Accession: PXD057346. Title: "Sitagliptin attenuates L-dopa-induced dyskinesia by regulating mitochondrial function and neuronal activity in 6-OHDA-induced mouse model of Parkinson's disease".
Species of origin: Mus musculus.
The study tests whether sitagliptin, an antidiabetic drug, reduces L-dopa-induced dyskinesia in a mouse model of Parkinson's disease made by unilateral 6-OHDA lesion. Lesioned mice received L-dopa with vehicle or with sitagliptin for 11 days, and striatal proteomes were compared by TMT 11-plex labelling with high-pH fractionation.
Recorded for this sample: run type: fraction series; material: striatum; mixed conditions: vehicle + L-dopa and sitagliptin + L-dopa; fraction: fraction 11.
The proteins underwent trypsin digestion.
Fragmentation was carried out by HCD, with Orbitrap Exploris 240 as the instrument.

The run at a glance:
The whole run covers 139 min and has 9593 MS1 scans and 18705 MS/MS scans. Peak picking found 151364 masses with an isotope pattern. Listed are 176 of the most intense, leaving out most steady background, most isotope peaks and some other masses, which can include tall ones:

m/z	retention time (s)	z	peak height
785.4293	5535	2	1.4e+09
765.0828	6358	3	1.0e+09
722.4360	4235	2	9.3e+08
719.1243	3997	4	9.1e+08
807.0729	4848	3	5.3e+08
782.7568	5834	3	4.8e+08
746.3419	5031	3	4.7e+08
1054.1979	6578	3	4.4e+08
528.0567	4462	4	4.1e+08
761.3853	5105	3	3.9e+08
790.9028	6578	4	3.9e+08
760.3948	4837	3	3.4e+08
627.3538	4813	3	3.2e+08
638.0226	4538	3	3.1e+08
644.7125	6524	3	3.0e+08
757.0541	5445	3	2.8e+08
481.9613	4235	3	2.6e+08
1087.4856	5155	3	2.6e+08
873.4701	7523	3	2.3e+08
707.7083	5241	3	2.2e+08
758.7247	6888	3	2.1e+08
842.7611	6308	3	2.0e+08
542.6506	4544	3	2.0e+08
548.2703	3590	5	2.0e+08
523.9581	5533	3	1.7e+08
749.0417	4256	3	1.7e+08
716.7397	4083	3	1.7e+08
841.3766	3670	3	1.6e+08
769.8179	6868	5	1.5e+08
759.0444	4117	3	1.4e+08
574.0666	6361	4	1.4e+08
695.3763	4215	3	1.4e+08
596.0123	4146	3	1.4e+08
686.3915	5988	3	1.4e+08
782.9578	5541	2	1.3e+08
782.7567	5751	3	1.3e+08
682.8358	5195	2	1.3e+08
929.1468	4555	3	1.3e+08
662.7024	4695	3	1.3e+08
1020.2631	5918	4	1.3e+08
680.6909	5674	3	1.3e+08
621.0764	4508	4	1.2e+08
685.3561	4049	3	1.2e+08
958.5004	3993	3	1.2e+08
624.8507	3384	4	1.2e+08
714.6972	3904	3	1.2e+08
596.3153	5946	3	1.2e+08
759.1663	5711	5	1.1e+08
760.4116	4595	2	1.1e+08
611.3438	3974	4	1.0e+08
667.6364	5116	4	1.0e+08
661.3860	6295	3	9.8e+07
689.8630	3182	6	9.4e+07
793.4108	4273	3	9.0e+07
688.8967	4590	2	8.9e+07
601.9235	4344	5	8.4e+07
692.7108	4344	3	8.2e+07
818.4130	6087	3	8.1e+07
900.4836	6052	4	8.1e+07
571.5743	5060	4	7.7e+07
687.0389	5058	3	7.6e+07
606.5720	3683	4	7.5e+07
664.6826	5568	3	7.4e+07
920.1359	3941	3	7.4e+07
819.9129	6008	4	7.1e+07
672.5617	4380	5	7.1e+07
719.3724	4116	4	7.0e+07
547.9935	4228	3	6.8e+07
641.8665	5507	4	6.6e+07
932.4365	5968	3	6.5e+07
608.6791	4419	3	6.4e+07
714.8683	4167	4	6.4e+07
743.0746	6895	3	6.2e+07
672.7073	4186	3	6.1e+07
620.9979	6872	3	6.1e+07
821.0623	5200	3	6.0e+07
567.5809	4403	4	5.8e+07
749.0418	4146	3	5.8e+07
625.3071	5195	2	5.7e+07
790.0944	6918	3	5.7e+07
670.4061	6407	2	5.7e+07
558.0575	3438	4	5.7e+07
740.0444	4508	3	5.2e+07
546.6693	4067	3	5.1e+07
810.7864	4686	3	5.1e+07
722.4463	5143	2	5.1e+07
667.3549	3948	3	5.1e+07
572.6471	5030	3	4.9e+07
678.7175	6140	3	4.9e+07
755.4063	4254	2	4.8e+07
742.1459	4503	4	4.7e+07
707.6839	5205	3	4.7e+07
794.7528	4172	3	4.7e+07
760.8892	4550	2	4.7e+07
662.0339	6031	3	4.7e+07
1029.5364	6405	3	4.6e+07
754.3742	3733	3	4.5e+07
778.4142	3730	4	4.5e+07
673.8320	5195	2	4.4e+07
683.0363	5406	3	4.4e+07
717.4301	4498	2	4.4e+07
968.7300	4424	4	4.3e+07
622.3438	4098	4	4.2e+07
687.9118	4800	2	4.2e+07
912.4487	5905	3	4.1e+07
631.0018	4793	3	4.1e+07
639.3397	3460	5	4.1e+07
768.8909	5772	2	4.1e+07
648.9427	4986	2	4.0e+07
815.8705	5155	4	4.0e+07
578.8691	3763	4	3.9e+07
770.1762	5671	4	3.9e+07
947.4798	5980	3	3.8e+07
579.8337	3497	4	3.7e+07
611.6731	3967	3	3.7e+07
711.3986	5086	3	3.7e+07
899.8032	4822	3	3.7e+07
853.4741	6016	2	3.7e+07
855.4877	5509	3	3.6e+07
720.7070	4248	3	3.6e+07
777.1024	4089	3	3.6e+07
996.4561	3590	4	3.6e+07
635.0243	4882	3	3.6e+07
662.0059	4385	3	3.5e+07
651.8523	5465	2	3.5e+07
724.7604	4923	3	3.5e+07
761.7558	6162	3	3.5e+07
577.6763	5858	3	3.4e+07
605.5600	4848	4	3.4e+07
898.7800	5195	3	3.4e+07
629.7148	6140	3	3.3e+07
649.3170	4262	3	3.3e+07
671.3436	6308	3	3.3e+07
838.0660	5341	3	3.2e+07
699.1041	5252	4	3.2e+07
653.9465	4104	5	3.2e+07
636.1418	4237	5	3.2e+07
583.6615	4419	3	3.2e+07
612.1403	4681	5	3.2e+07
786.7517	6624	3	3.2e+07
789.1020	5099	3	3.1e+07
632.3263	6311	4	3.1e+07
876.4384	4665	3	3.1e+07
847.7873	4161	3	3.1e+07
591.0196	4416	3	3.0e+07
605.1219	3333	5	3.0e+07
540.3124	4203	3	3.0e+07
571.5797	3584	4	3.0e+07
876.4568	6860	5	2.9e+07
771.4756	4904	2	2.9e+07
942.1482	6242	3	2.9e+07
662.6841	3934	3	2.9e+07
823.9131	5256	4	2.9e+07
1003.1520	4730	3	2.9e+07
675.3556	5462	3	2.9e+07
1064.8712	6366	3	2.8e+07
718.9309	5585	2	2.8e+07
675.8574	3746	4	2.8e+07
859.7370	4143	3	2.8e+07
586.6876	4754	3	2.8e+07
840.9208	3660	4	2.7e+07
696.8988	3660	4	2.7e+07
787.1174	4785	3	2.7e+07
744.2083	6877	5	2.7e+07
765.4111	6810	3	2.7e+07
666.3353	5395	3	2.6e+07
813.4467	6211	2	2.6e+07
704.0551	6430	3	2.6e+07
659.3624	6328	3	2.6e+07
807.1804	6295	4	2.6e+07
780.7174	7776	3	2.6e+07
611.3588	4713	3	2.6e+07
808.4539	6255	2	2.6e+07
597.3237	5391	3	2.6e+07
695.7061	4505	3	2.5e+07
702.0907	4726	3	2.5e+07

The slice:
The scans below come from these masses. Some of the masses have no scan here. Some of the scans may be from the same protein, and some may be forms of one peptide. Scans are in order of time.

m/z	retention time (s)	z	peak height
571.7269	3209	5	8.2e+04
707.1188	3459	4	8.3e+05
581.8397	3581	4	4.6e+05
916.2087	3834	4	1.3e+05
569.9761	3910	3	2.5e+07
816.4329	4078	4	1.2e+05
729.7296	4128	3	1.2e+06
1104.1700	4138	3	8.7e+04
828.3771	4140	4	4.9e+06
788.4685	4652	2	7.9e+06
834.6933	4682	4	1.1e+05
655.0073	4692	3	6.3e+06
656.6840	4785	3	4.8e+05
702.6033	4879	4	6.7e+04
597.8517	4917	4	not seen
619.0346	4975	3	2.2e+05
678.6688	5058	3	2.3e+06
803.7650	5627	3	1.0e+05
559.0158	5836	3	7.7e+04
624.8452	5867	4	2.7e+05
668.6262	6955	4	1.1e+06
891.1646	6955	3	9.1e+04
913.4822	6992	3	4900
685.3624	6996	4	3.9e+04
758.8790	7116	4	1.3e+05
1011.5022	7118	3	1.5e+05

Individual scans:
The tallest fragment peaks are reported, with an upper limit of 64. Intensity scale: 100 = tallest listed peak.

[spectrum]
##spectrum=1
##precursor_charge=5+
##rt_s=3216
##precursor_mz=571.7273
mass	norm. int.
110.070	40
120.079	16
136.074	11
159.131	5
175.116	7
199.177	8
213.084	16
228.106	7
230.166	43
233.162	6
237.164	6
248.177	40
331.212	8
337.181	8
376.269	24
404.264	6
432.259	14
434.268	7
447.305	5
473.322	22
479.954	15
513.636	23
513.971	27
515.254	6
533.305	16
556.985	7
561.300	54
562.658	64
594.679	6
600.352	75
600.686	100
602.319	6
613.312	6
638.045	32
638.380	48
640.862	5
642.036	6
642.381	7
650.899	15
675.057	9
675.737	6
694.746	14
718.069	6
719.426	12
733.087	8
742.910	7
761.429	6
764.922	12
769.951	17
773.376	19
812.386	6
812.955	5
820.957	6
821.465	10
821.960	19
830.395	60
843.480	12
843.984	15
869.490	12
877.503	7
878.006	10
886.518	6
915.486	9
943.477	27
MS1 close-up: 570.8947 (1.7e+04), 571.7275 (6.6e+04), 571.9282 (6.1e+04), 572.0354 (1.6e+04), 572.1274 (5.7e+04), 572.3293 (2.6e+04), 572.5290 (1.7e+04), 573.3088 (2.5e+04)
Fragment matches: 110.07 immonium H, 120.08 immonium F, 213.08 internal-PN[Deamidated], 230.17 intact tag, 331.21 b1+, 376.27 y1+, 404.26 a2+, 432.26 b2+, 434.27 y7+++, 479.95 y8+++, 513.64 y9+++, 513.97 y9+++ isotope, 533.31 a3+, 561.30 b3+, 562.66 y10+++, 600.35 y11+++, 600.69 y11+++ isotope, 638.05 y12+++, 638.38 y12+++ isotope, 642.38 y7-NH3++, 650.90 y7++, 675.74 y13+++, 694.75 y14+++, 719.43 y8++, 733.09 y15+++, 769.95 y9++, 773.38 b5+, 812.39 b6-H2O+, 830.40 b6+, 843.48 y10++, 843.98 y10++ isotope, 869.49 y5-NH3+, 886.52 y5+, 915.49 a7+, 943.48 b7+
Top candidate: [TMT6plex]-TTEPN[Deamidated]GLILFTHGK[TMT6plex]PQERK[TMT6plex] (0.98)

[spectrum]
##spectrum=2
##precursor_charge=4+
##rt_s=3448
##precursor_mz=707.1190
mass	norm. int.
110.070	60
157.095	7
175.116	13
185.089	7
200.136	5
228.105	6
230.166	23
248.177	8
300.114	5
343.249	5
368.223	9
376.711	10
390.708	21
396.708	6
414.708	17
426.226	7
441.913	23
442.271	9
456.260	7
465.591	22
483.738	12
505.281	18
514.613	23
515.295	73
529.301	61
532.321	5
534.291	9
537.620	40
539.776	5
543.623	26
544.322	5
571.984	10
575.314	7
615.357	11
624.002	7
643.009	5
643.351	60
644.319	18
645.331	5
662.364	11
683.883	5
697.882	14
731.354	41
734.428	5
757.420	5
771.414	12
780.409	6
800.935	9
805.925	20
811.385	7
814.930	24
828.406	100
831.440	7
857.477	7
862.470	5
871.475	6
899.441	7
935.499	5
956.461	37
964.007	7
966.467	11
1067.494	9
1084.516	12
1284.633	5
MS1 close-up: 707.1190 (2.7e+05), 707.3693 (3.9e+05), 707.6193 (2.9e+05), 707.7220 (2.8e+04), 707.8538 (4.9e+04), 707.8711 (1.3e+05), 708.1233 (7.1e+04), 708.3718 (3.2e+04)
Fragment matches: 110.07 immonium H, 157.10 internal-PS-CO, 175.12 y1+, 185.09 internal-PS, 230.17 intact tag, 300.11 internal-PSD, 343.25 b1+, 368.22 y3-NH3+, 390.71 b5++, 414.71 y8++, 426.23 b6++, 441.91 b8+++, 442.27 y4+, 465.59 b9+++, 483.74 b7++, 514.61 b10+++, 515.30 b3+, 529.30 y5+, 543.62 b11+++, 544.32 internal-ADK[TMT6plex], 615.36 a4+, 624.00 b13+++, 643.01 b14+++, 643.35 b4+, 662.36 b8++, 697.88 b9++, 731.35 y7+, 771.41 b10++, 780.41 b5+, 805.93 b11-H2O++, 811.39 y8-NH3+, 814.93 b11++, 828.41 y8+, 862.47 b12-H2O++, 871.48 b12++, 899.44 y9+, 935.50 b13++, 956.46 y10+, 964.01 b14++, 966.47 b7+, 1067.49 y11-NH3+, 1084.52 y11+, 1284.63 y13+
Top candidate: [TMT6plex]-LGDQHADK[TMT6plex]AFSIQGAPSDSGPLR (0.99)

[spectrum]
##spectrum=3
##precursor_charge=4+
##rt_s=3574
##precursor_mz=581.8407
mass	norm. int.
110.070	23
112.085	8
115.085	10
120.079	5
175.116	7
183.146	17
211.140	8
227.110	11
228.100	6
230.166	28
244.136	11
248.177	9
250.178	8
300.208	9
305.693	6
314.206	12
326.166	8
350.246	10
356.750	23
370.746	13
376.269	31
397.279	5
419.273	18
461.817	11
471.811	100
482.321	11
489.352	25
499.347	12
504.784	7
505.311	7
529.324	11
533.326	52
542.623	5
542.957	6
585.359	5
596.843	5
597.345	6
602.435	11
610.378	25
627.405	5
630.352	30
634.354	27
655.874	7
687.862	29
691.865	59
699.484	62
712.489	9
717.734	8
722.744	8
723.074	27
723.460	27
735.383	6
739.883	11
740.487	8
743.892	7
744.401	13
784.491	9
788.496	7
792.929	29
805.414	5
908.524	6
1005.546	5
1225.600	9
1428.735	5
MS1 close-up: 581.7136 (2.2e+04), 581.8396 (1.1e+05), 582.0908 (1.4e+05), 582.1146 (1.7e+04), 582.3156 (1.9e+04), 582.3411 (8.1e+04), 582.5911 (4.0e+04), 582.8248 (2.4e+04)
Fragment matches: 112.09 immonium R-NH3, 183.15 internal-LP-CO, 211.14 internal-LP, 230.17 intact tag, 244.14 internal-SR, 250.18 b2++, 305.69 b3-NH3++, 314.21 b3++, 326.17 internal-PID, 350.25 y4++, 370.75 b4++, 376.27 y1+, 419.27 b5++, 471.81 y6++, 482.32 b2-NH3+, 489.35 y2+, 499.35 b2+, 529.32 y7++, 533.33 b7++, 542.62 b12+++, 542.96 b12+++ isotope, 602.44 y3+, 610.38 b3-NH3+, 627.41 b3+, 630.35 y9++, 634.35 b9++, 687.86 y10++, 691.87 b10++, 699.48 y4+, 712.49 a4+, 723.46 b4-NH3+, 735.38 b11++, 740.49 b4+, 744.40 y11++, 792.93 y12++
Top candidate: [TMT6plex]-IRQLPIDSDDSRPLLK[TMT6plex] (0.99)

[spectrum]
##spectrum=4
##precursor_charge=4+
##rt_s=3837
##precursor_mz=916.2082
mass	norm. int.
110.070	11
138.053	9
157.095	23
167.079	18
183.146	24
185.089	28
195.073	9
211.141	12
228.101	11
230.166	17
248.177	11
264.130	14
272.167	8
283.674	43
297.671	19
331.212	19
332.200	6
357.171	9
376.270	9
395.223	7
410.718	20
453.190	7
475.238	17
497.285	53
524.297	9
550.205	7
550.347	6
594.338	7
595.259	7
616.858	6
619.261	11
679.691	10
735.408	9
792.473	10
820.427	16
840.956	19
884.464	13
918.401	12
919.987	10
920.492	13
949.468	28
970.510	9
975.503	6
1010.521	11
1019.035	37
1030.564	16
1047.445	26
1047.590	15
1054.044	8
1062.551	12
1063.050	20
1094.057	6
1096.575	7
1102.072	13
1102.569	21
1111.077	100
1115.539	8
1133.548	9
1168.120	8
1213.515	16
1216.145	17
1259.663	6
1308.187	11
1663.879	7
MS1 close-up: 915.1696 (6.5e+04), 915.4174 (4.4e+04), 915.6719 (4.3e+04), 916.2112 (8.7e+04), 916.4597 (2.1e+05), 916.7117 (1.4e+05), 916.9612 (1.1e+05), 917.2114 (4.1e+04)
Fragment matches: 110.07 immonium H, 157.10 internal-PS-CO, 167.08 internal-PS-H2O, 183.15 internal-PL-CO, 185.09 internal-PS, 211.14 internal-PL, 230.17 intact tag, 272.17 y2+, 331.21 b1+, 357.17 internal-SPTA, 395.22 internal-PSPL, 453.19 internal-PPEE, 497.29 b3-H3PO4+, 524.30 y10++, 594.34 b4-H3PO4+, 595.26 b3+, 679.69 y20+++, 735.41 y14++, 792.47 y7+, 820.43 b6-H3PO4+, 840.96 y16++, 884.46 y17++, 918.40 b6+, 919.99 y18++, 920.49 y18++ isotope, 949.47 b7-H3PO4+, 970.51 y19++, 1010.52 y20-NH3++, 1019.04 y20++, 1030.56 y10-NH3+, 1047.45 b7+, 1047.59 y10+, 1054.04 y21-NH3++, 1062.55 y21++, 1063.05 y21++ isotope, 1102.07 y22-H2O++, 1102.57 y22-NH3++, 1111.08 y22++, 1133.55 b9-H3PO4+, 1213.52 b9-H2O+, 1216.15 y24++, 1259.66 y25++, 1308.19 y26++, 1663.88 y16-NH3+
Top candidate: [TMT6plex]-TPS[Phospho]PPEEPSPLPSPTASPNHTLAPASPAPVRPR (0.95)

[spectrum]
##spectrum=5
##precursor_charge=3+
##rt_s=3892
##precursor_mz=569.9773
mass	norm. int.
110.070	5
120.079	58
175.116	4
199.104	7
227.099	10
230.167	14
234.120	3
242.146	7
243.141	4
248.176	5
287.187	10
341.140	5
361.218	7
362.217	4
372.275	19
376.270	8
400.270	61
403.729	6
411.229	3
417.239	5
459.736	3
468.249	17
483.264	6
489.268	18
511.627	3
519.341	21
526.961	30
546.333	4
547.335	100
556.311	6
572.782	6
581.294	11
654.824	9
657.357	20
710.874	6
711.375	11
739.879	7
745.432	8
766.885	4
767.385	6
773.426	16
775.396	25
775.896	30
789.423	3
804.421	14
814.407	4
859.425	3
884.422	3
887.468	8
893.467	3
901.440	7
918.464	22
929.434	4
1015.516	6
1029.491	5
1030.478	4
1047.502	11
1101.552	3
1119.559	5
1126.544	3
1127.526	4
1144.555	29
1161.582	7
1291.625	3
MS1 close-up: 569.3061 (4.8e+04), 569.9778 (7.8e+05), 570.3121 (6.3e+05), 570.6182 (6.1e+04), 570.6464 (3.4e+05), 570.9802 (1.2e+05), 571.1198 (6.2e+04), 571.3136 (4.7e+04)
Fragment matches: 120.08 immonium F, 199.10 internal-PE-CO, 227.10 internal-PE, 230.17 intact tag, 287.19 b1+, 341.14 internal-PEN, 372.28 a2+, 400.27 b2+, 411.23 y6++, 417.24 y3+, 459.74 y7-NH3++, 468.25 y7++, 519.34 a3+, 547.34 b3+, 556.31 y4-NH3+, 572.78 y9-NH3++, 581.29 y9++, 654.82 y10++, 657.36 y5-NH3+, 711.38 y11++, 745.43 a5+, 773.43 b5+, 804.42 y6-NH3+, 887.47 b6+, 918.46 y7-NH3+, 1047.50 y8-NH3+, 1144.56 y9-NH3+, 1161.58 y9+, 1291.63 y10-NH3+
Top candidate: [TMT6plex]-GLFPENFTRRLE (0.99)

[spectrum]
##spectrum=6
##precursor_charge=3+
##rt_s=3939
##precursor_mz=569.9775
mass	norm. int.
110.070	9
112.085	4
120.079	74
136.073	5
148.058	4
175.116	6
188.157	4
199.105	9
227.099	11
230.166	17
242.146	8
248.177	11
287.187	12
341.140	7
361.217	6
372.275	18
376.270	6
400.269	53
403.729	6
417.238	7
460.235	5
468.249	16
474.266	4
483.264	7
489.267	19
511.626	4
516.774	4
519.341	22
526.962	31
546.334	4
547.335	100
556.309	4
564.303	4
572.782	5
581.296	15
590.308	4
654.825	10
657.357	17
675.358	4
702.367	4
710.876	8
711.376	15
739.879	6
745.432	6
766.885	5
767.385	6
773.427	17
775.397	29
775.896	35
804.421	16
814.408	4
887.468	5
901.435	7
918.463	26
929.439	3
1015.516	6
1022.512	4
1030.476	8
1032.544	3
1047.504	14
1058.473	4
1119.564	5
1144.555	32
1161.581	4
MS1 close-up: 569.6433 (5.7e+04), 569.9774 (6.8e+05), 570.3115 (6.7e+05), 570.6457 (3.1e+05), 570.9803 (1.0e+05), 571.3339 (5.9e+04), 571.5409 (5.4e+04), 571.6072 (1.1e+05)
The same precursor as scan 5. The peaks in common include that scan's b5+, b6+, y3+, y7++, y9+, y9++, y10++ and y11++.
Fragment matches: 112.09 immonium R-NH3, 120.08 immonium F, 148.06 y1+, 199.11 internal-PE-CO, 227.10 internal-PE, 230.17 intact tag, 287.19 b1+, 341.14 internal-PEN, 372.28 a2+, 400.27 b2+, 417.24 y3+, 468.25 y7++, 519.34 a3+, 547.34 b3+, 556.31 y4-NH3+, 564.30 p-NH3+++, 572.78 y9-NH3++, 581.30 y9++, 654.83 y10++, 657.36 y5-NH3+, 702.37 y11-H2O++, 711.38 y11++, 745.43 a5+, 773.43 b5+, 804.42 y6-NH3+, 887.47 b6+, 918.46 y7-NH3+, 1047.50 y8-NH3+, 1144.56 y9-NH3+, 1161.58 y9+
Top candidate: [TMT6plex]-GLFPENFTRRLE (0.99)

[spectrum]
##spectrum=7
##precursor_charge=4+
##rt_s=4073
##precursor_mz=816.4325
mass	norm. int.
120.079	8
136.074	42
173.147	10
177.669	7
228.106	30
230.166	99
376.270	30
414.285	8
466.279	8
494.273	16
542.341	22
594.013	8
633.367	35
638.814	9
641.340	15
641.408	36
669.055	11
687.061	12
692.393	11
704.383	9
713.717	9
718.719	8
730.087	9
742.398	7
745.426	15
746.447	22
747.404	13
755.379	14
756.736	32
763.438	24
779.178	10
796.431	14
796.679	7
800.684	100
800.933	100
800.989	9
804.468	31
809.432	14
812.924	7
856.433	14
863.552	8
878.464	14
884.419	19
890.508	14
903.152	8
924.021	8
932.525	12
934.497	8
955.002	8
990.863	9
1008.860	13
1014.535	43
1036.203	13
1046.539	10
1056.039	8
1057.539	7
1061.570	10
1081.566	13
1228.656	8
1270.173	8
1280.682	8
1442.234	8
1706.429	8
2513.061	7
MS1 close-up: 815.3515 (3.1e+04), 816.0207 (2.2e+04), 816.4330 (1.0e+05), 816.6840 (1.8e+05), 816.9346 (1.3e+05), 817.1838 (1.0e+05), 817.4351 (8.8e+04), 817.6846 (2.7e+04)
Fragment matches: 120.08 immonium F, 136.07 immonium Y, 230.17 intact tag, 376.27 y1+, 466.28 a2+, 494.27 b2+, 633.37 y3+, 641.34 b3+, 746.45 y4+, 755.38 b4+, 884.42 b5+, 932.53 y5+, 1061.57 y6+
Top candidate: [TMT6plex]-TYFNEM[Oxidation]VENK[TMT6plex]K[TMT6plex]NEWIQEK[TMT6plex] (0.99)

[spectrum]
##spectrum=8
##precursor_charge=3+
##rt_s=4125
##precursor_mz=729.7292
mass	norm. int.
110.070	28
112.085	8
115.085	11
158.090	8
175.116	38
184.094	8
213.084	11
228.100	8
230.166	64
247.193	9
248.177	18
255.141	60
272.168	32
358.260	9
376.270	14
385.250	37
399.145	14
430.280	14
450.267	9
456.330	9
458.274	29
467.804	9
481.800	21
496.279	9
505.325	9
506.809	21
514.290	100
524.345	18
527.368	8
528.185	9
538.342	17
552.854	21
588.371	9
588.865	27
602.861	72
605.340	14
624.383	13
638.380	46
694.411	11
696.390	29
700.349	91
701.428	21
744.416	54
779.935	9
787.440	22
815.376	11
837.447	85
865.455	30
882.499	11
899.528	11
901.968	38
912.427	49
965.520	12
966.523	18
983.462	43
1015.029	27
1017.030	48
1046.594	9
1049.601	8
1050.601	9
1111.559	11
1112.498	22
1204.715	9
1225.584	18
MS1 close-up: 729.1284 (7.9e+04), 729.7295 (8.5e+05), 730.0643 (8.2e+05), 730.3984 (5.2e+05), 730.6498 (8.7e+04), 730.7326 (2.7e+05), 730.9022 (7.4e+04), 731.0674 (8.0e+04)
Fragment matches: 112.09 immonium R-NH3, 158.09 y1-NH3+, 175.12 y1+, 230.17 intact tag, 450.27 y8++, 456.33 b2+, 506.81 y9++, 527.37 b3+, 701.43 b5+, 882.50 y8-NH3+, 899.53 y8+, 1111.56 b9-CH4SO+
Top candidate: [TMT6plex]-IIASSPDM[Oxidation]DLPTVSALRR (0.90)

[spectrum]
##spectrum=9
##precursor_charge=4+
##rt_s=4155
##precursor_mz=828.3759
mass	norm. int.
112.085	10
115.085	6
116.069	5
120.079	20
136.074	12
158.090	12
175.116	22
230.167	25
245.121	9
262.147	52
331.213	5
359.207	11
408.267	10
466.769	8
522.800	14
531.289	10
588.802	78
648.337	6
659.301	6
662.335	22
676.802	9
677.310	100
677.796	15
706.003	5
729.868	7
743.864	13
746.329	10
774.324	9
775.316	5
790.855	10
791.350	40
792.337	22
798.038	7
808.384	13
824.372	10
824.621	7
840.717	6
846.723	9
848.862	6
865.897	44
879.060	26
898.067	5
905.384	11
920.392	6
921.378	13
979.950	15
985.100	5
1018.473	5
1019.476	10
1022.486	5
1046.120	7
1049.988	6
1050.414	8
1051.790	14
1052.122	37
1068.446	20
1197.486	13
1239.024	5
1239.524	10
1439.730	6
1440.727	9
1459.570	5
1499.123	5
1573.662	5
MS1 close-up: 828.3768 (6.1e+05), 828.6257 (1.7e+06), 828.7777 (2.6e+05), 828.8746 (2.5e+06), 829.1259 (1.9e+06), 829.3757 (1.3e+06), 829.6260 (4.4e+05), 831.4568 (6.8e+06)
Fragment matches: 112.09 immonium R-NH3, 120.08 immonium F, 136.07 immonium Y, 158.09 y1-NH3+, 175.12 y1+, 230.17 intact tag, 245.12 y2-NH3+, 262.15 y2+, 331.21 a1+, 359.21 b1+, 466.77 b4++, 531.29 b5++, 588.80 b6++, 659.30 y6-H2O+, 662.34 b7++, 676.80 y11++, 677.31 y6+, 743.86 b8++, 774.32 y7-NH3+, 790.86 y13++, 791.35 y7+, 808.38 b9++, 840.72 b16+++, 865.90 b10++, 920.39 y8+, 979.95 b12++
Top candidate: [TMT6plex]-ESK[TMT6plex]EEDFYEDLDRFEENGTQESR (0.99)

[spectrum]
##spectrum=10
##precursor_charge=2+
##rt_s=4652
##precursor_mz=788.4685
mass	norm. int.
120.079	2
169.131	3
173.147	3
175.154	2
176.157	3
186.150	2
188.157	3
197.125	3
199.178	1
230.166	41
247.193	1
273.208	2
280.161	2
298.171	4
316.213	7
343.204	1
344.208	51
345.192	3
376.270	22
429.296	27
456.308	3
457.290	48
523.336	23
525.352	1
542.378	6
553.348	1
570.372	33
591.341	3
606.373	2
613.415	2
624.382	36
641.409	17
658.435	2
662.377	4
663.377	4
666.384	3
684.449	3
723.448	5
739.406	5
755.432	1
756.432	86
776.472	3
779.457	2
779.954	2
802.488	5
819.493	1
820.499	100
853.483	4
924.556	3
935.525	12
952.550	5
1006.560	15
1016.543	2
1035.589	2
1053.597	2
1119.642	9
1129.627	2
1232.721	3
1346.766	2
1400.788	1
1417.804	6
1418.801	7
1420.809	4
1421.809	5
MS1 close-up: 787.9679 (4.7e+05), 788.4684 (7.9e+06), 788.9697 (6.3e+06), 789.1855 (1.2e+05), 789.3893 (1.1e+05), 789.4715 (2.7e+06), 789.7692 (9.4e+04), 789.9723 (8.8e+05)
Fragment matches: 120.08 immonium F, 169.13 internal-PV-CO, 197.13 internal-PV, 230.17 intact tag, 280.16 internal-PVT-H2O, 298.17 internal-PVT, 316.21 a1+, 344.21 b1+, 376.27 y1+, 429.30 a2+, 457.29 b2+, 523.34 y2+, 542.38 a3+, 553.35 b3-NH3+, 570.37 b3+, 606.37 y3-H2O+, 613.42 a4+, 624.38 y3+, 641.41 b4+, 723.45 y4+, 739.41 b5-NH3+, 756.43 b5+, 779.46 p-H2O++, 779.95 p-NH3++, 802.49 y5-H2O+, 820.50 y5+, 853.48 b6+, 924.56 a7+, 935.53 y6+, 952.55 b7+, 1006.56 y7+, 1035.59 b8-H2O+, 1053.60 b8+, 1119.64 y8+, 1232.72 y9+
Top candidate: [TMT6plex]-NIIADPVTFK[TMT6plex] (0.99)

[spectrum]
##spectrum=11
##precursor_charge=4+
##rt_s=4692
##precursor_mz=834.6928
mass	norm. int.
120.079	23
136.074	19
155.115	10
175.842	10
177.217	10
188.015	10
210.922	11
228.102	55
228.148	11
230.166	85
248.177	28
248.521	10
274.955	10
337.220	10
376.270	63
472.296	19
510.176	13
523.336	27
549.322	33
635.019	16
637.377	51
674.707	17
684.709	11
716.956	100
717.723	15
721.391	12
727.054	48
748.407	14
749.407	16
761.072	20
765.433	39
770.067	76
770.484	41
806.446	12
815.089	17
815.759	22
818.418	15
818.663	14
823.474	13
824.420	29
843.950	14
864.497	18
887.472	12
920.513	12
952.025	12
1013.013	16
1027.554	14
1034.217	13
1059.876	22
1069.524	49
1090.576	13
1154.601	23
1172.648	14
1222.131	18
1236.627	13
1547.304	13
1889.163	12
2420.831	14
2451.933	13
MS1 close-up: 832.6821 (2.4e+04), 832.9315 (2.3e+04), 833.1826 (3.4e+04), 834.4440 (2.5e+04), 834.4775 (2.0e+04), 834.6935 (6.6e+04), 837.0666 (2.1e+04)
Fragment matches: 120.08 immonium F, 136.07 immonium Y, 230.17 intact tag, 376.27 y1+, 472.30 b5++, 523.34 y2+, 549.32 b9+++, 635.02 b11+++, 637.38 y3+, 727.05 b13+++, 748.41 y4-NH3+, 749.41 y4-NH3+ isotope, 765.43 y4+, 770.07 b14+++, 823.47 b9++, 824.42 b15+++, 864.50 y5+, 952.03 b11++, 1027.55 y6+, 1154.60 b14++
Top candidate: [TMT6plex]-LGK[TMT6plex]ADETK[TMT6plex]DEQFEEYVQNFK[TMT6plex] picked at isotope +1 (0.99)

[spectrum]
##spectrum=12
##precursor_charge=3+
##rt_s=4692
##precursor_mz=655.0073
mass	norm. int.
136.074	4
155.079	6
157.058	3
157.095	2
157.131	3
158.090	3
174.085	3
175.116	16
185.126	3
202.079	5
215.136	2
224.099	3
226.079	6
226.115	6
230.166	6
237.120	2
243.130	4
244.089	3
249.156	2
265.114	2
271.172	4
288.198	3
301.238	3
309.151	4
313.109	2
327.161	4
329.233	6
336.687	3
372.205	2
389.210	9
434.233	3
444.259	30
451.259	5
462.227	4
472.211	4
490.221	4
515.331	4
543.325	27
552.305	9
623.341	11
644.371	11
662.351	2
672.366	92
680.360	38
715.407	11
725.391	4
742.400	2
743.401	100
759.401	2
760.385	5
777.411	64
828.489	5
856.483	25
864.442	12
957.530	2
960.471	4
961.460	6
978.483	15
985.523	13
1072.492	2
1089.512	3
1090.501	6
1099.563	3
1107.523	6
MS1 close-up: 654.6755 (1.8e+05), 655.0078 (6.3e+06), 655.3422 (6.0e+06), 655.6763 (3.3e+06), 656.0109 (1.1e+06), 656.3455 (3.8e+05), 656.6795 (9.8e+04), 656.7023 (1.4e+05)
Fragment matches: 136.07 immonium Y, 155.08 internal-PG, 157.13 internal-AL-CO, 158.09 y1-NH3+, 174.09 internal-NS-CO, 175.12 y1+, 185.13 internal-AL, 202.08 internal-NS, 215.14 internal-LE-CO, 226.08 internal-EN-H2O, 226.12 internal-PGA, 230.17 intact tag, 237.12 internal-TY-CO, 243.13 internal-LE, 244.09 internal-EN, 265.11 internal-TY, 271.17 y2-NH3+, 288.20 y2+, 301.24 a1+, 327.16 internal-PGAT, 329.23 b1+, 389.21 y7++, 434.23 y3-NH3+, 444.26 b2+, 451.26 y3+, 490.22 internal-PGATY, 515.33 a3+, 543.33 b3+, 552.31 y4+, 623.34 y5+, 644.37 a4+, 662.35 y6-H2O+, 672.37 b4+, 680.36 y6+, 715.41 a5+, 725.39 b5-H2O+, 743.40 b5+, 759.40 y7-H2O+, 760.39 y14++, 777.41 y7+, 828.49 a6+, 856.48 b6+, 864.44 y8+, 957.53 a7+, 960.47 y9-H2O+, 961.46 y9-NH3+, 978.48 y9+, 985.52 b7+, 1089.51 y10-H2O+, 1090.50 y10-NH3+, 1099.56 b8+, 1107.52 y10+
Top candidate: [TMT6plex]-VDVEALENSPGATYIR (0.99)

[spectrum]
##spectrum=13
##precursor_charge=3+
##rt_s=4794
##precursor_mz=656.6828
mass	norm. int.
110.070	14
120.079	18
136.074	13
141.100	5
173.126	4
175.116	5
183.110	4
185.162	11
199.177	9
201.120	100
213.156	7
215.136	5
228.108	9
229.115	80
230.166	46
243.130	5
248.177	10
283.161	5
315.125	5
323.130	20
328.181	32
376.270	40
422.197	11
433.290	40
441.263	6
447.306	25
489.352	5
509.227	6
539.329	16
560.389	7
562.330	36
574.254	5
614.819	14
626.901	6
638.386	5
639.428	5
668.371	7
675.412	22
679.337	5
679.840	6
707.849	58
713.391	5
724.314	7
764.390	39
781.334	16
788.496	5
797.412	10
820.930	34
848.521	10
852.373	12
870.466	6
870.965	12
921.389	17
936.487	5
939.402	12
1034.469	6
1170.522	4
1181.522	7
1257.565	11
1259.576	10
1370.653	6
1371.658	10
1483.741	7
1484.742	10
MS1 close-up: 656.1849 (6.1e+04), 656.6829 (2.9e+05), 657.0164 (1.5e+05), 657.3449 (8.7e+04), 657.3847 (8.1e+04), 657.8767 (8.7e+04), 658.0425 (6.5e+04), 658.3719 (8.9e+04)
Fragment matches: 120.08 immonium F, 136.07 immonium Y, 185.16 internal-LV-CO, 201.12 a2+, 213.16 internal-LV, 229.12 b2+, 230.17 intact tag, 315.13 internal-GEQ, 328.18 b3+, 376.27 y1+, 441.26 b4+, 539.33 y2+, 614.82 y7++, 668.37 y3+, 679.34 y8++, 679.84 y8++ isotope, 707.85 y9++, 764.39 y10++, 797.41 y4+, 820.93 y11++, 870.47 y12++, 870.97 y12++ isotope, 936.49 y5-NH3+
Top candidate: DLVLLGEQFREEYK[TMT6plex] (0.99)

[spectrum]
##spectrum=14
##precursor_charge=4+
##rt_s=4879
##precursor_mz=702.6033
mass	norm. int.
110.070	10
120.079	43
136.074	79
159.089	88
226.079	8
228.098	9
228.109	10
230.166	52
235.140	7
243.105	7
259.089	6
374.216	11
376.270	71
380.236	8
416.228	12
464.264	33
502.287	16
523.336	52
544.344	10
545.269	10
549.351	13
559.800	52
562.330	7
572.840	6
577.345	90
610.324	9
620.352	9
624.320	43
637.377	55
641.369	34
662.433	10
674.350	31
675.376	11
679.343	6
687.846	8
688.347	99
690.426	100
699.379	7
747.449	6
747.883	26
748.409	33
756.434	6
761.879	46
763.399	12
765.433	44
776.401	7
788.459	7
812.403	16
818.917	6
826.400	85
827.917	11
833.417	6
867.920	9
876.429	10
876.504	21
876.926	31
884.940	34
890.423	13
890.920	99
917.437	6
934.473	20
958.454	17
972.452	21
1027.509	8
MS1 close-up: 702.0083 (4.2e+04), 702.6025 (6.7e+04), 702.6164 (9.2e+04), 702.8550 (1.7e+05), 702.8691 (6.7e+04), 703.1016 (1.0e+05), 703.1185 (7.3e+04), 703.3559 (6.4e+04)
Fragment matches: 120.08 immonium F, 136.07 immonium Y, 230.17 intact tag, 243.11 internal-QN, 259.09 internal-EE, 376.27 y1+, 416.23 b2+, 502.29 b5++, 523.34 y2+, 545.27 b3+, 559.80 b6++, 620.35 y3-NH3+, 624.32 b7++, 637.38 y3+, 679.34 b8-H2O++, 688.35 b8++, 748.41 y4-NH3+, 761.88 b9++, 765.43 y4+, 826.40 b10++, 890.92 b11++, 972.45 b12++
Top candidate: [TMT6plex]-ADETK[TMT6plex]DEQFEEYVQNFK[TMT6plex] (0.99)

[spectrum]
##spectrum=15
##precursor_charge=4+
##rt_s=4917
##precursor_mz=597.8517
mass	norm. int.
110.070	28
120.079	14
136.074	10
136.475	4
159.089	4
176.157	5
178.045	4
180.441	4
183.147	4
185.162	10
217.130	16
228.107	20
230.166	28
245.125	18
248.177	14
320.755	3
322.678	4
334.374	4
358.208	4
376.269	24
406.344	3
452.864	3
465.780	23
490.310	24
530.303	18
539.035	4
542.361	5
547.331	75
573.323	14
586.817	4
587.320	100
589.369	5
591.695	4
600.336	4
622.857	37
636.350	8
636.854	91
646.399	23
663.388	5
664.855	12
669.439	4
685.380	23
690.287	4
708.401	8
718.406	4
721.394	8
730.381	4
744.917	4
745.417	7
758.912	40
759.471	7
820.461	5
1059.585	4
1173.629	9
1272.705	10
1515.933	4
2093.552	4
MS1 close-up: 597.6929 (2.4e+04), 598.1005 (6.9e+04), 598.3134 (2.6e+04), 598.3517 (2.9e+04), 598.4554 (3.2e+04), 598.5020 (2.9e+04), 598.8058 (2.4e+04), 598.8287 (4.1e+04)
Fragment matches: 120.08 immonium F, 217.13 internal-PF-CO, 230.17 intact tag, 245.13 internal-PF, 358.21 internal-PFL, 376.27 y1+, 465.78 b4++, 490.31 y2+, 530.30 b5++, 547.33 y3+, 587.32 b6++, 636.85 b7++, 646.40 y4+, 685.38 b8++, 758.91 b9++, 1059.59 b5+, 1173.63 b6+, 1272.71 b7+
Top candidate: [TMT6plex]-VK[TMT6plex]EDENVPFLLVGNK[TMT6plex] (0.99)

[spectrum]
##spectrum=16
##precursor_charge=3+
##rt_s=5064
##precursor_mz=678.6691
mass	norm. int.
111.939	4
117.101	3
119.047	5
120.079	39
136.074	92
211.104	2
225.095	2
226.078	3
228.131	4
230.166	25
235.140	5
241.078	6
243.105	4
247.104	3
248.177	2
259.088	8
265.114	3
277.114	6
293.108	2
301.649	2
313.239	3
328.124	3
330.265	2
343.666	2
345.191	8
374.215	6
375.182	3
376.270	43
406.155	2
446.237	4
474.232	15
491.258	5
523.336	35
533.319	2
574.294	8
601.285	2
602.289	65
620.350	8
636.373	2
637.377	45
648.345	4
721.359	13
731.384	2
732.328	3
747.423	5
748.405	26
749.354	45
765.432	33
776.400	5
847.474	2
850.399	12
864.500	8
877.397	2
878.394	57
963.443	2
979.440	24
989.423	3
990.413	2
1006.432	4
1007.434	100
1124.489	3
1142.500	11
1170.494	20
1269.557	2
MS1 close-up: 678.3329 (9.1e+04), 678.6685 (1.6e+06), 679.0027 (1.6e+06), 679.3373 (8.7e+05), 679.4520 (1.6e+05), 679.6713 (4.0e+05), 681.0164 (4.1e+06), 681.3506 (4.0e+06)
Compared with scan 14, the neutral mass is about 773.40 Da lighter. The peaks in common include scan 14's y1+, y2+, y3+ and y4+.
Fragment matches: 120.08 immonium F, 136.07 immonium Y, 228.13 internal-VQ, 230.17 intact tag, 241.08 internal-EE-H2O, 243.11 internal-QN, 259.09 internal-EE, 265.11 internal-EY-CO, 277.11 internal-FE, 293.11 internal-EY, 345.19 b1+, 376.27 y1+, 406.16 internal-FEE, 446.24 a2+, 474.23 b2+, 523.34 y2+, 574.29 a3+, 602.29 b3+, 620.35 y3-NH3+, 637.38 y3+, 721.36 a4+, 732.33 b4-NH3+, 747.42 y4-H2O+, 748.41 y4-NH3+, 749.35 b4+, 765.43 y4+, 847.47 y5-NH3+, 850.40 a5+, 864.50 y5+, 878.39 b5+, 979.44 a6+, 989.42 b6-H2O+, 990.41 b6-NH3+, 1007.43 b6+, 1142.50 a7+, 1170.49 b7+, 1269.56 b8+
Top candidate: [TMT6plex]-DEQFEEYVQNFK[TMT6plex] (0.99)

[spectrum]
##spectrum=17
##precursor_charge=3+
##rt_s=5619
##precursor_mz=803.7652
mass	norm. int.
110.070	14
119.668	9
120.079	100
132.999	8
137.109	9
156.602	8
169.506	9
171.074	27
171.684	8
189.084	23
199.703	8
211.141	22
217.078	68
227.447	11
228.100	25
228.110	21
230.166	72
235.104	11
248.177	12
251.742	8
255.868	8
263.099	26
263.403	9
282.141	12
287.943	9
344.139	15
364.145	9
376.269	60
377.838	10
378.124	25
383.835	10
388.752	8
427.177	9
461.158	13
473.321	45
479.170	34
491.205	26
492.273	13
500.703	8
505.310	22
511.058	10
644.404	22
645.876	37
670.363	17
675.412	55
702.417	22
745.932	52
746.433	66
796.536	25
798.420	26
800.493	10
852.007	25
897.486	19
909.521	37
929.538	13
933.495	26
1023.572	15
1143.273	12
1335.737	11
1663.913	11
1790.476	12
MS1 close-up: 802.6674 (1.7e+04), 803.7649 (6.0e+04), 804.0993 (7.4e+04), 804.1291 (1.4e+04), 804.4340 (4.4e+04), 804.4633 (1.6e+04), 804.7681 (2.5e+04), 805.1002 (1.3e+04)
Fragment matches: 120.08 immonium F, 189.08 a2+, 217.08 b2+, 230.17 intact tag, 344.14 internal-DLD, 364.15 b3+, 376.27 y1+, 378.12 internal-DFD, 461.16 b4-H2O+, 479.17 b4+, 491.21 internal-DFDL, 505.31 y2+, 675.41 y4+, 852.01 y11++, 909.52 y12++, 1023.57 y14++
Top candidate: TDFDLDIISLK[TMT6plex]EDGLEK[TMT6plex] (0.99)

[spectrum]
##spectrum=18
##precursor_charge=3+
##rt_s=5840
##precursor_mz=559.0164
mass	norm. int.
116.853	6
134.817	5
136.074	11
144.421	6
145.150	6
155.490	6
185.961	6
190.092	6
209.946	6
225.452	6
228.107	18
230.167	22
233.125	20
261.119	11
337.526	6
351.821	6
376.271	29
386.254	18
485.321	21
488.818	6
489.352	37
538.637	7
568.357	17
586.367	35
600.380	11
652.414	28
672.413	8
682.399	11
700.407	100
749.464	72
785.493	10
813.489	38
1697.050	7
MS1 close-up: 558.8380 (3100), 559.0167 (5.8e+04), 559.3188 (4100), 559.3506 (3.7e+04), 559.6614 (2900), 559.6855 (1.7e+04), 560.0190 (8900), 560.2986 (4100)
Fragment matches: 136.07 immonium Y, 230.17 intact tag, 233.13 internal-PY-CO, 261.12 internal-PY, 376.27 y1+, 386.25 b2+, 485.32 b3+, 489.35 y2+, 568.36 b4-H2O+, 586.37 b4+, 652.41 y3+, 672.41 a5+, 682.40 b5-H2O+, 700.41 b5+, 749.46 y4+, 785.49 a6+, 813.49 b6+
Top candidate: [TMT6plex]-GVVTNLIPYLK[TMT6plex] (0.99)

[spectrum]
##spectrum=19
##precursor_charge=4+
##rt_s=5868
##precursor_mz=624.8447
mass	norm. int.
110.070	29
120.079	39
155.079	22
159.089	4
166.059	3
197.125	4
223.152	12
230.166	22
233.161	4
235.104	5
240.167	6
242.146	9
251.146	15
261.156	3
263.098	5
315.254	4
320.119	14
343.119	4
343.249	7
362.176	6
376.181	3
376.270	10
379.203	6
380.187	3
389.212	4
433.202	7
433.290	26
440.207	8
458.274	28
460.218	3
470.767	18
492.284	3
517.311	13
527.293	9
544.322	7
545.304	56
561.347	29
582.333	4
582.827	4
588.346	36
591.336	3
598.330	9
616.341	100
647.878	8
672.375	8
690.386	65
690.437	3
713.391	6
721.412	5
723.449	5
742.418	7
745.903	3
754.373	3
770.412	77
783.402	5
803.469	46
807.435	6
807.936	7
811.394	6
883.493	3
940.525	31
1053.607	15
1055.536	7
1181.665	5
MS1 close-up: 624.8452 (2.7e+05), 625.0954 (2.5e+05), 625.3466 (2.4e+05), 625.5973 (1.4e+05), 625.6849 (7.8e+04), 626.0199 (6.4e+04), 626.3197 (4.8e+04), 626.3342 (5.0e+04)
Fragment matches: 110.07 immonium H, 120.08 immonium F, 155.08 internal-PG, 223.15 internal-LH-CO, 230.17 intact tag, 233.16 internal-FL-CO, 235.10 internal-DF-CO, 242.15 internal-LQ, 251.15 internal-LH, 261.16 internal-FL, 263.10 internal-DF, 315.25 a1+, 320.12 internal-GDF, 343.25 b1+, 362.18 internal-HIE-H2O, 376.18 internal-DFL, 376.27 y1+, 379.20 internal-QLH, 380.19 internal-HIE, 389.21 internal-FLQ, 433.20 internal-LGDF, 433.29 y2+, 440.21 internal-PGLGD, 458.27 b2+, 470.77 y6++, 492.28 internal-LQLH, 517.31 a3+, 527.29 b3-H2O+, 544.32 y3-NH3+, 545.30 b3+, 561.35 y3+, 582.33 y8-H2O++, 582.83 y8-NH3++, 588.35 a4+, 591.34 y8++, 598.33 b4-H2O+, 616.34 b4+, 647.88 y9++, 672.38 y4-H2O+, 690.39 y4+, 713.39 b5+, 721.41 y10++, 742.42 a6+, 770.41 b6+, 803.47 y5+, 807.44 y12++, 807.94 y12++ isotope, 883.49 b7+, 1053.61 y7+, 1055.54 b9+, 1181.67 y8+
Top candidate: [TMT6plex]-IDSAPGLGDFLQLHIEQGK[TMT6plex] (0.99)

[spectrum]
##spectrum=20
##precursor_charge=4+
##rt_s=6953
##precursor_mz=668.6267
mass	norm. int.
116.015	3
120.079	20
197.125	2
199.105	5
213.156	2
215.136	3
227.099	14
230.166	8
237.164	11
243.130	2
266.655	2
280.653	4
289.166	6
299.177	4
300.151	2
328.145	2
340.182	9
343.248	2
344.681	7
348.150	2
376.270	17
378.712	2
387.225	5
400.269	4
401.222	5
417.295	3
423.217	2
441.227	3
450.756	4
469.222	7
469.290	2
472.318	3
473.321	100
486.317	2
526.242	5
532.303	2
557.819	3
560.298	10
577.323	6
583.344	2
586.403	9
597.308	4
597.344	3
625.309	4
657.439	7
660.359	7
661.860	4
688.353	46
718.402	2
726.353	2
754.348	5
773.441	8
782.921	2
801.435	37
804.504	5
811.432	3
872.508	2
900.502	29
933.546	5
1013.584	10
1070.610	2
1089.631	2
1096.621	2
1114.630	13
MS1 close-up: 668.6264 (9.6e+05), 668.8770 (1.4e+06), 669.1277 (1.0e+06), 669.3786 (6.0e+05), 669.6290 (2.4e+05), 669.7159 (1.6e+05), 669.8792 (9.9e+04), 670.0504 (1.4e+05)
Fragment matches: 120.08 immonium F, 197.13 internal-LT-H2O, 199.11 internal-TP, 213.16 internal-IV, 215.14 internal-LT, 227.10 internal-PE, 230.17 intact tag, 237.16 y2++, 243.13 internal-EL, 300.15 internal-LEG, 328.15 internal-TPE, 340.18 internal-PEL, 343.25 b1+, 348.15 internal-EFA, 376.27 y1+, 400.27 b2+, 441.23 internal-LTPE, 469.22 internal-PELE, 473.32 y2+, 526.24 internal-PELEG, 532.30 a3+, 560.30 b3+, 586.40 y3+, 625.31 internal-PELEGV, 657.44 y4+, 660.36 a4+, 688.35 b4+, 773.44 a5+, 801.44 b5+, 804.50 y5+, 872.51 a6+, 900.50 b6+, 933.55 y6+, 1013.58 b7+, 1089.63 y8+, 1096.62 b8-H2O+, 1114.63 b8+
Top candidate: [TMT6plex]-LGC[Carbamidomethyl]QIVLTPELEGVEFALPK[TMT6plex] (0.99)

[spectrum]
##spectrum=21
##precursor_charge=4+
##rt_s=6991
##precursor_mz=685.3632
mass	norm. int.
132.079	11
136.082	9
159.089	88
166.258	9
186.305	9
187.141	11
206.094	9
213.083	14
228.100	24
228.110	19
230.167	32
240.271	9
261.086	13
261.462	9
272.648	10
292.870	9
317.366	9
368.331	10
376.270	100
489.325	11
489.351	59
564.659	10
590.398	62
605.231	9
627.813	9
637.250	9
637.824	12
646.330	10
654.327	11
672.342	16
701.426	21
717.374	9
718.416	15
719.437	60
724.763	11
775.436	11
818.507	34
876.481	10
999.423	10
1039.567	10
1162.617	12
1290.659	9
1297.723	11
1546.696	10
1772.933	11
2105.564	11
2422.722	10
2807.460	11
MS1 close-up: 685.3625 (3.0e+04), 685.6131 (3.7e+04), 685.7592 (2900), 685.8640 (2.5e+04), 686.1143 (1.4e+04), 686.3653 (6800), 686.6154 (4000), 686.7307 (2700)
Fragment matches: 159.09 immonium W, 230.17 intact tag, 261.09 internal-ME, 376.27 y1+, 489.35 y2+, 590.40 y3+, 672.34 b12-H2O++, 701.43 y4-H2O+, 718.42 b5+, 719.44 y4+, 775.44 b6+, 818.51 y5+, 876.48 b7+, 1290.66 b11+
Top candidate: TSATK[TMT6plex]GTGLDEAMEWLVETLK[TMT6plex] (0.90)

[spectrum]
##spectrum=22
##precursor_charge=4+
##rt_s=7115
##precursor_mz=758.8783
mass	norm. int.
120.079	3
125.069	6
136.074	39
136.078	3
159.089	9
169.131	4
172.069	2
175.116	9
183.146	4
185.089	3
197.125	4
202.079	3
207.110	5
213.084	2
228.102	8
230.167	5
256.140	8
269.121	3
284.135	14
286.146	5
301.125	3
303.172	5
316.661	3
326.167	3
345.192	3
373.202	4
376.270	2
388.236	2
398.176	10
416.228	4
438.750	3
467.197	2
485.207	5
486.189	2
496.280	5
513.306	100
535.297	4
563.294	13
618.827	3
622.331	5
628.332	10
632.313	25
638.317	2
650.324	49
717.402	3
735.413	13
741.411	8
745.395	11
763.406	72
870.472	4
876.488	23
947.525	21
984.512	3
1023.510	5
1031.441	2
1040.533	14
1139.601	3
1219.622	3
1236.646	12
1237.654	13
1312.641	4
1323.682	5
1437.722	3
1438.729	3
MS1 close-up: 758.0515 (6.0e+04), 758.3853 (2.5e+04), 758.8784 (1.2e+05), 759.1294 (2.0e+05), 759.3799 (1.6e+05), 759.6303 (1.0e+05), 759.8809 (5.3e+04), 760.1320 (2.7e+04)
Fragment matches: 120.08 immonium F, 136.07 immonium Y, 159.09 immonium W, 169.13 internal-PV-CO, 172.07 internal-GN, 175.12 y1+, 185.09 internal-SP, 197.13 internal-PV, 202.08 internal-NS, 213.08 internal-DP, 230.17 intact tag, 256.14 internal-PW-CO, 284.14 internal-PW, 286.15 y2-NH3+, 301.13 internal-WN, 303.17 y2+, 326.17 internal-LDP, 345.19 b1+, 388.24 a2+, 398.18 internal-PWN, 416.23 b2+, 485.21 internal-PWNS, 486.19 internal-SDPW, 496.28 y4-NH3+, 513.31 y4+, 535.30 a3+, 563.29 b3+, 618.83 y11++, 622.33 a4+, 628.33 y5+, 632.31 b4-H2O+, 650.32 b4+, 735.41 a5+, 741.41 y6+, 745.40 b5-H2O+, 763.41 b5+, 876.49 b6+, 947.53 b7+, 1023.51 y9-NH3+, 1040.53 y9+, 1139.60 y10+, 1219.62 y11-NH3+, 1236.65 y11+, 1237.65 y11+ isotope, 1312.64 b10+, 1323.68 y12+, 1437.72 y13+, 1438.73 y13+ isotope
Top candidate: [TMT6plex]-DAFSLLAYSDPWNSPVGNQLDPIQR (0.99)

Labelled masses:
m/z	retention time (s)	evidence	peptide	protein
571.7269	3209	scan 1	[TMT6plex]-TTEPN[Deamidated]GLILFTHGK[TMT6plex]PQERK[TMT6plex]	Nrxn3
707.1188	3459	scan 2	[TMT6plex]-LGDQHADK[TMT6plex]AFSIQGAPSDSGPLR	Amph
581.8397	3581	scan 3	[TMT6plex]-IRQLPIDSDDSRPLLK[TMT6plex]	Grik3
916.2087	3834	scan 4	[TMT6plex]-TPS[Phospho]PPEEPSPLPSPTASPNHTLAPASPAPVRPR	Amph
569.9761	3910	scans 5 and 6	[TMT6plex]-GLFPENFTRRLE	Amph
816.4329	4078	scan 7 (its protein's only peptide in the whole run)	[TMT6plex]-TYFNEM[Oxidation]VENK[TMT6plex]K[TMT6plex]NEWIQEK[TMT6plex]	Kit (rests on one peptide)
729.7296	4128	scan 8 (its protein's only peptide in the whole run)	[TMT6plex]-IIASSPDM[Oxidation]DLPTVSALRR	Pycr2 (rests on one peptide)
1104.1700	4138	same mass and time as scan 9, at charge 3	[TMT6plex]-ESK[TMT6plex]EEDFYEDLDRFEENGTQESR	Gucy1b1
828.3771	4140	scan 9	[TMT6plex]-ESK[TMT6plex]EEDFYEDLDRFEENGTQESR	Gucy1b1
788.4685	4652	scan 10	[TMT6plex]-NIIADPVTFK[TMT6plex]	Nrxn3 (or a close relative)
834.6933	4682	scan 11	[TMT6plex]-LGK[TMT6plex]ADETK[TMT6plex]DEQFEEYVQNFK[TMT6plex] picked at isotope +1	Amph
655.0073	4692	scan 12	[TMT6plex]-VDVEALENSPGATYIR	Srp72
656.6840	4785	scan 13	DLVLLGEQFREEYK[TMT6plex]	Gucy1b1
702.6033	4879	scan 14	[TMT6plex]-ADETK[TMT6plex]DEQFEEYVQNFK[TMT6plex]	Amph
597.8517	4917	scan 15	[TMT6plex]-VK[TMT6plex]EDENVPFLLVGNK[TMT6plex]	Rala
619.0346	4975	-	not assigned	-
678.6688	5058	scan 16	[TMT6plex]-DEQFEEYVQNFK[TMT6plex]	Amph
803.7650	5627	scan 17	TDFDLDIISLK[TMT6plex]EDGLEK[TMT6plex]	Grik3
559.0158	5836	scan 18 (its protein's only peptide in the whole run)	[TMT6plex]-GVVTNLIPYLK[TMT6plex]	Abcg4 (rests on one peptide)
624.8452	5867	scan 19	[TMT6plex]-IDSAPGLGDFLQLHIEQGK[TMT6plex]	Nrxn3
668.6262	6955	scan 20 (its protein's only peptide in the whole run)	[TMT6plex]-LGC[Carbamidomethyl]QIVLTPELEGVEFALPK[TMT6plex]	Fdx2 (rests on one peptide)
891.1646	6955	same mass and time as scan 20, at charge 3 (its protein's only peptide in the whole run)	[TMT6plex]-LGC[Carbamidomethyl]QIVLTPELEGVEFALPK[TMT6plex]	Fdx2 (rests on one peptide)
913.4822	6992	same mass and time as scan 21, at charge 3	TSATK[TMT6plex]GTGLDEAMEWLVETLK[TMT6plex]	Arl1
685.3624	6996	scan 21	TSATK[TMT6plex]GTGLDEAMEWLVETLK[TMT6plex]	Arl1
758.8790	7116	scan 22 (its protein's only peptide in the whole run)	[TMT6plex]-DAFSLLAYSDPWNSPVGNQLDPIQR	Ranbp9 (rests on one peptide)
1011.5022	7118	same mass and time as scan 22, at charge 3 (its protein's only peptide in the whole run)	[TMT6plex]-DAFSLLAYSDPWNSPVGNQLDPIQR	Ranbp9 (rests on one peptide)

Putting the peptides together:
- Scans 1, 10 and 19: 3 peptides of Neurexin-3 (Nrxn3, Q6P9K9). These scans cover residues 477-495, 867-876 and 1134-1152 of its 1571 residues. 1 of the peptides could also come from a close relative.
- Scans 2, 4, 5, 6, 11, 14 and 16: 6 peptides of Amphiphysin (Amph, Q7TQF7). These scans cover residues 28-47, 234-256, 260-292 and 675-686 of its 686 residues.
- Scans 3 and 17: 2 peptides of Glutamate receptor ionotropic, kainate 3 (Grik3, B1AS29). These scans cover residues 204-219 and 388-404 of its 919 residues.
- Scans 9 and 13: 2 peptides of Guanylate cyclase soluble subunit beta-1 (Gucy1b1, O54865). These scans cover residues 185-207 and 351-364 of its 620 residues.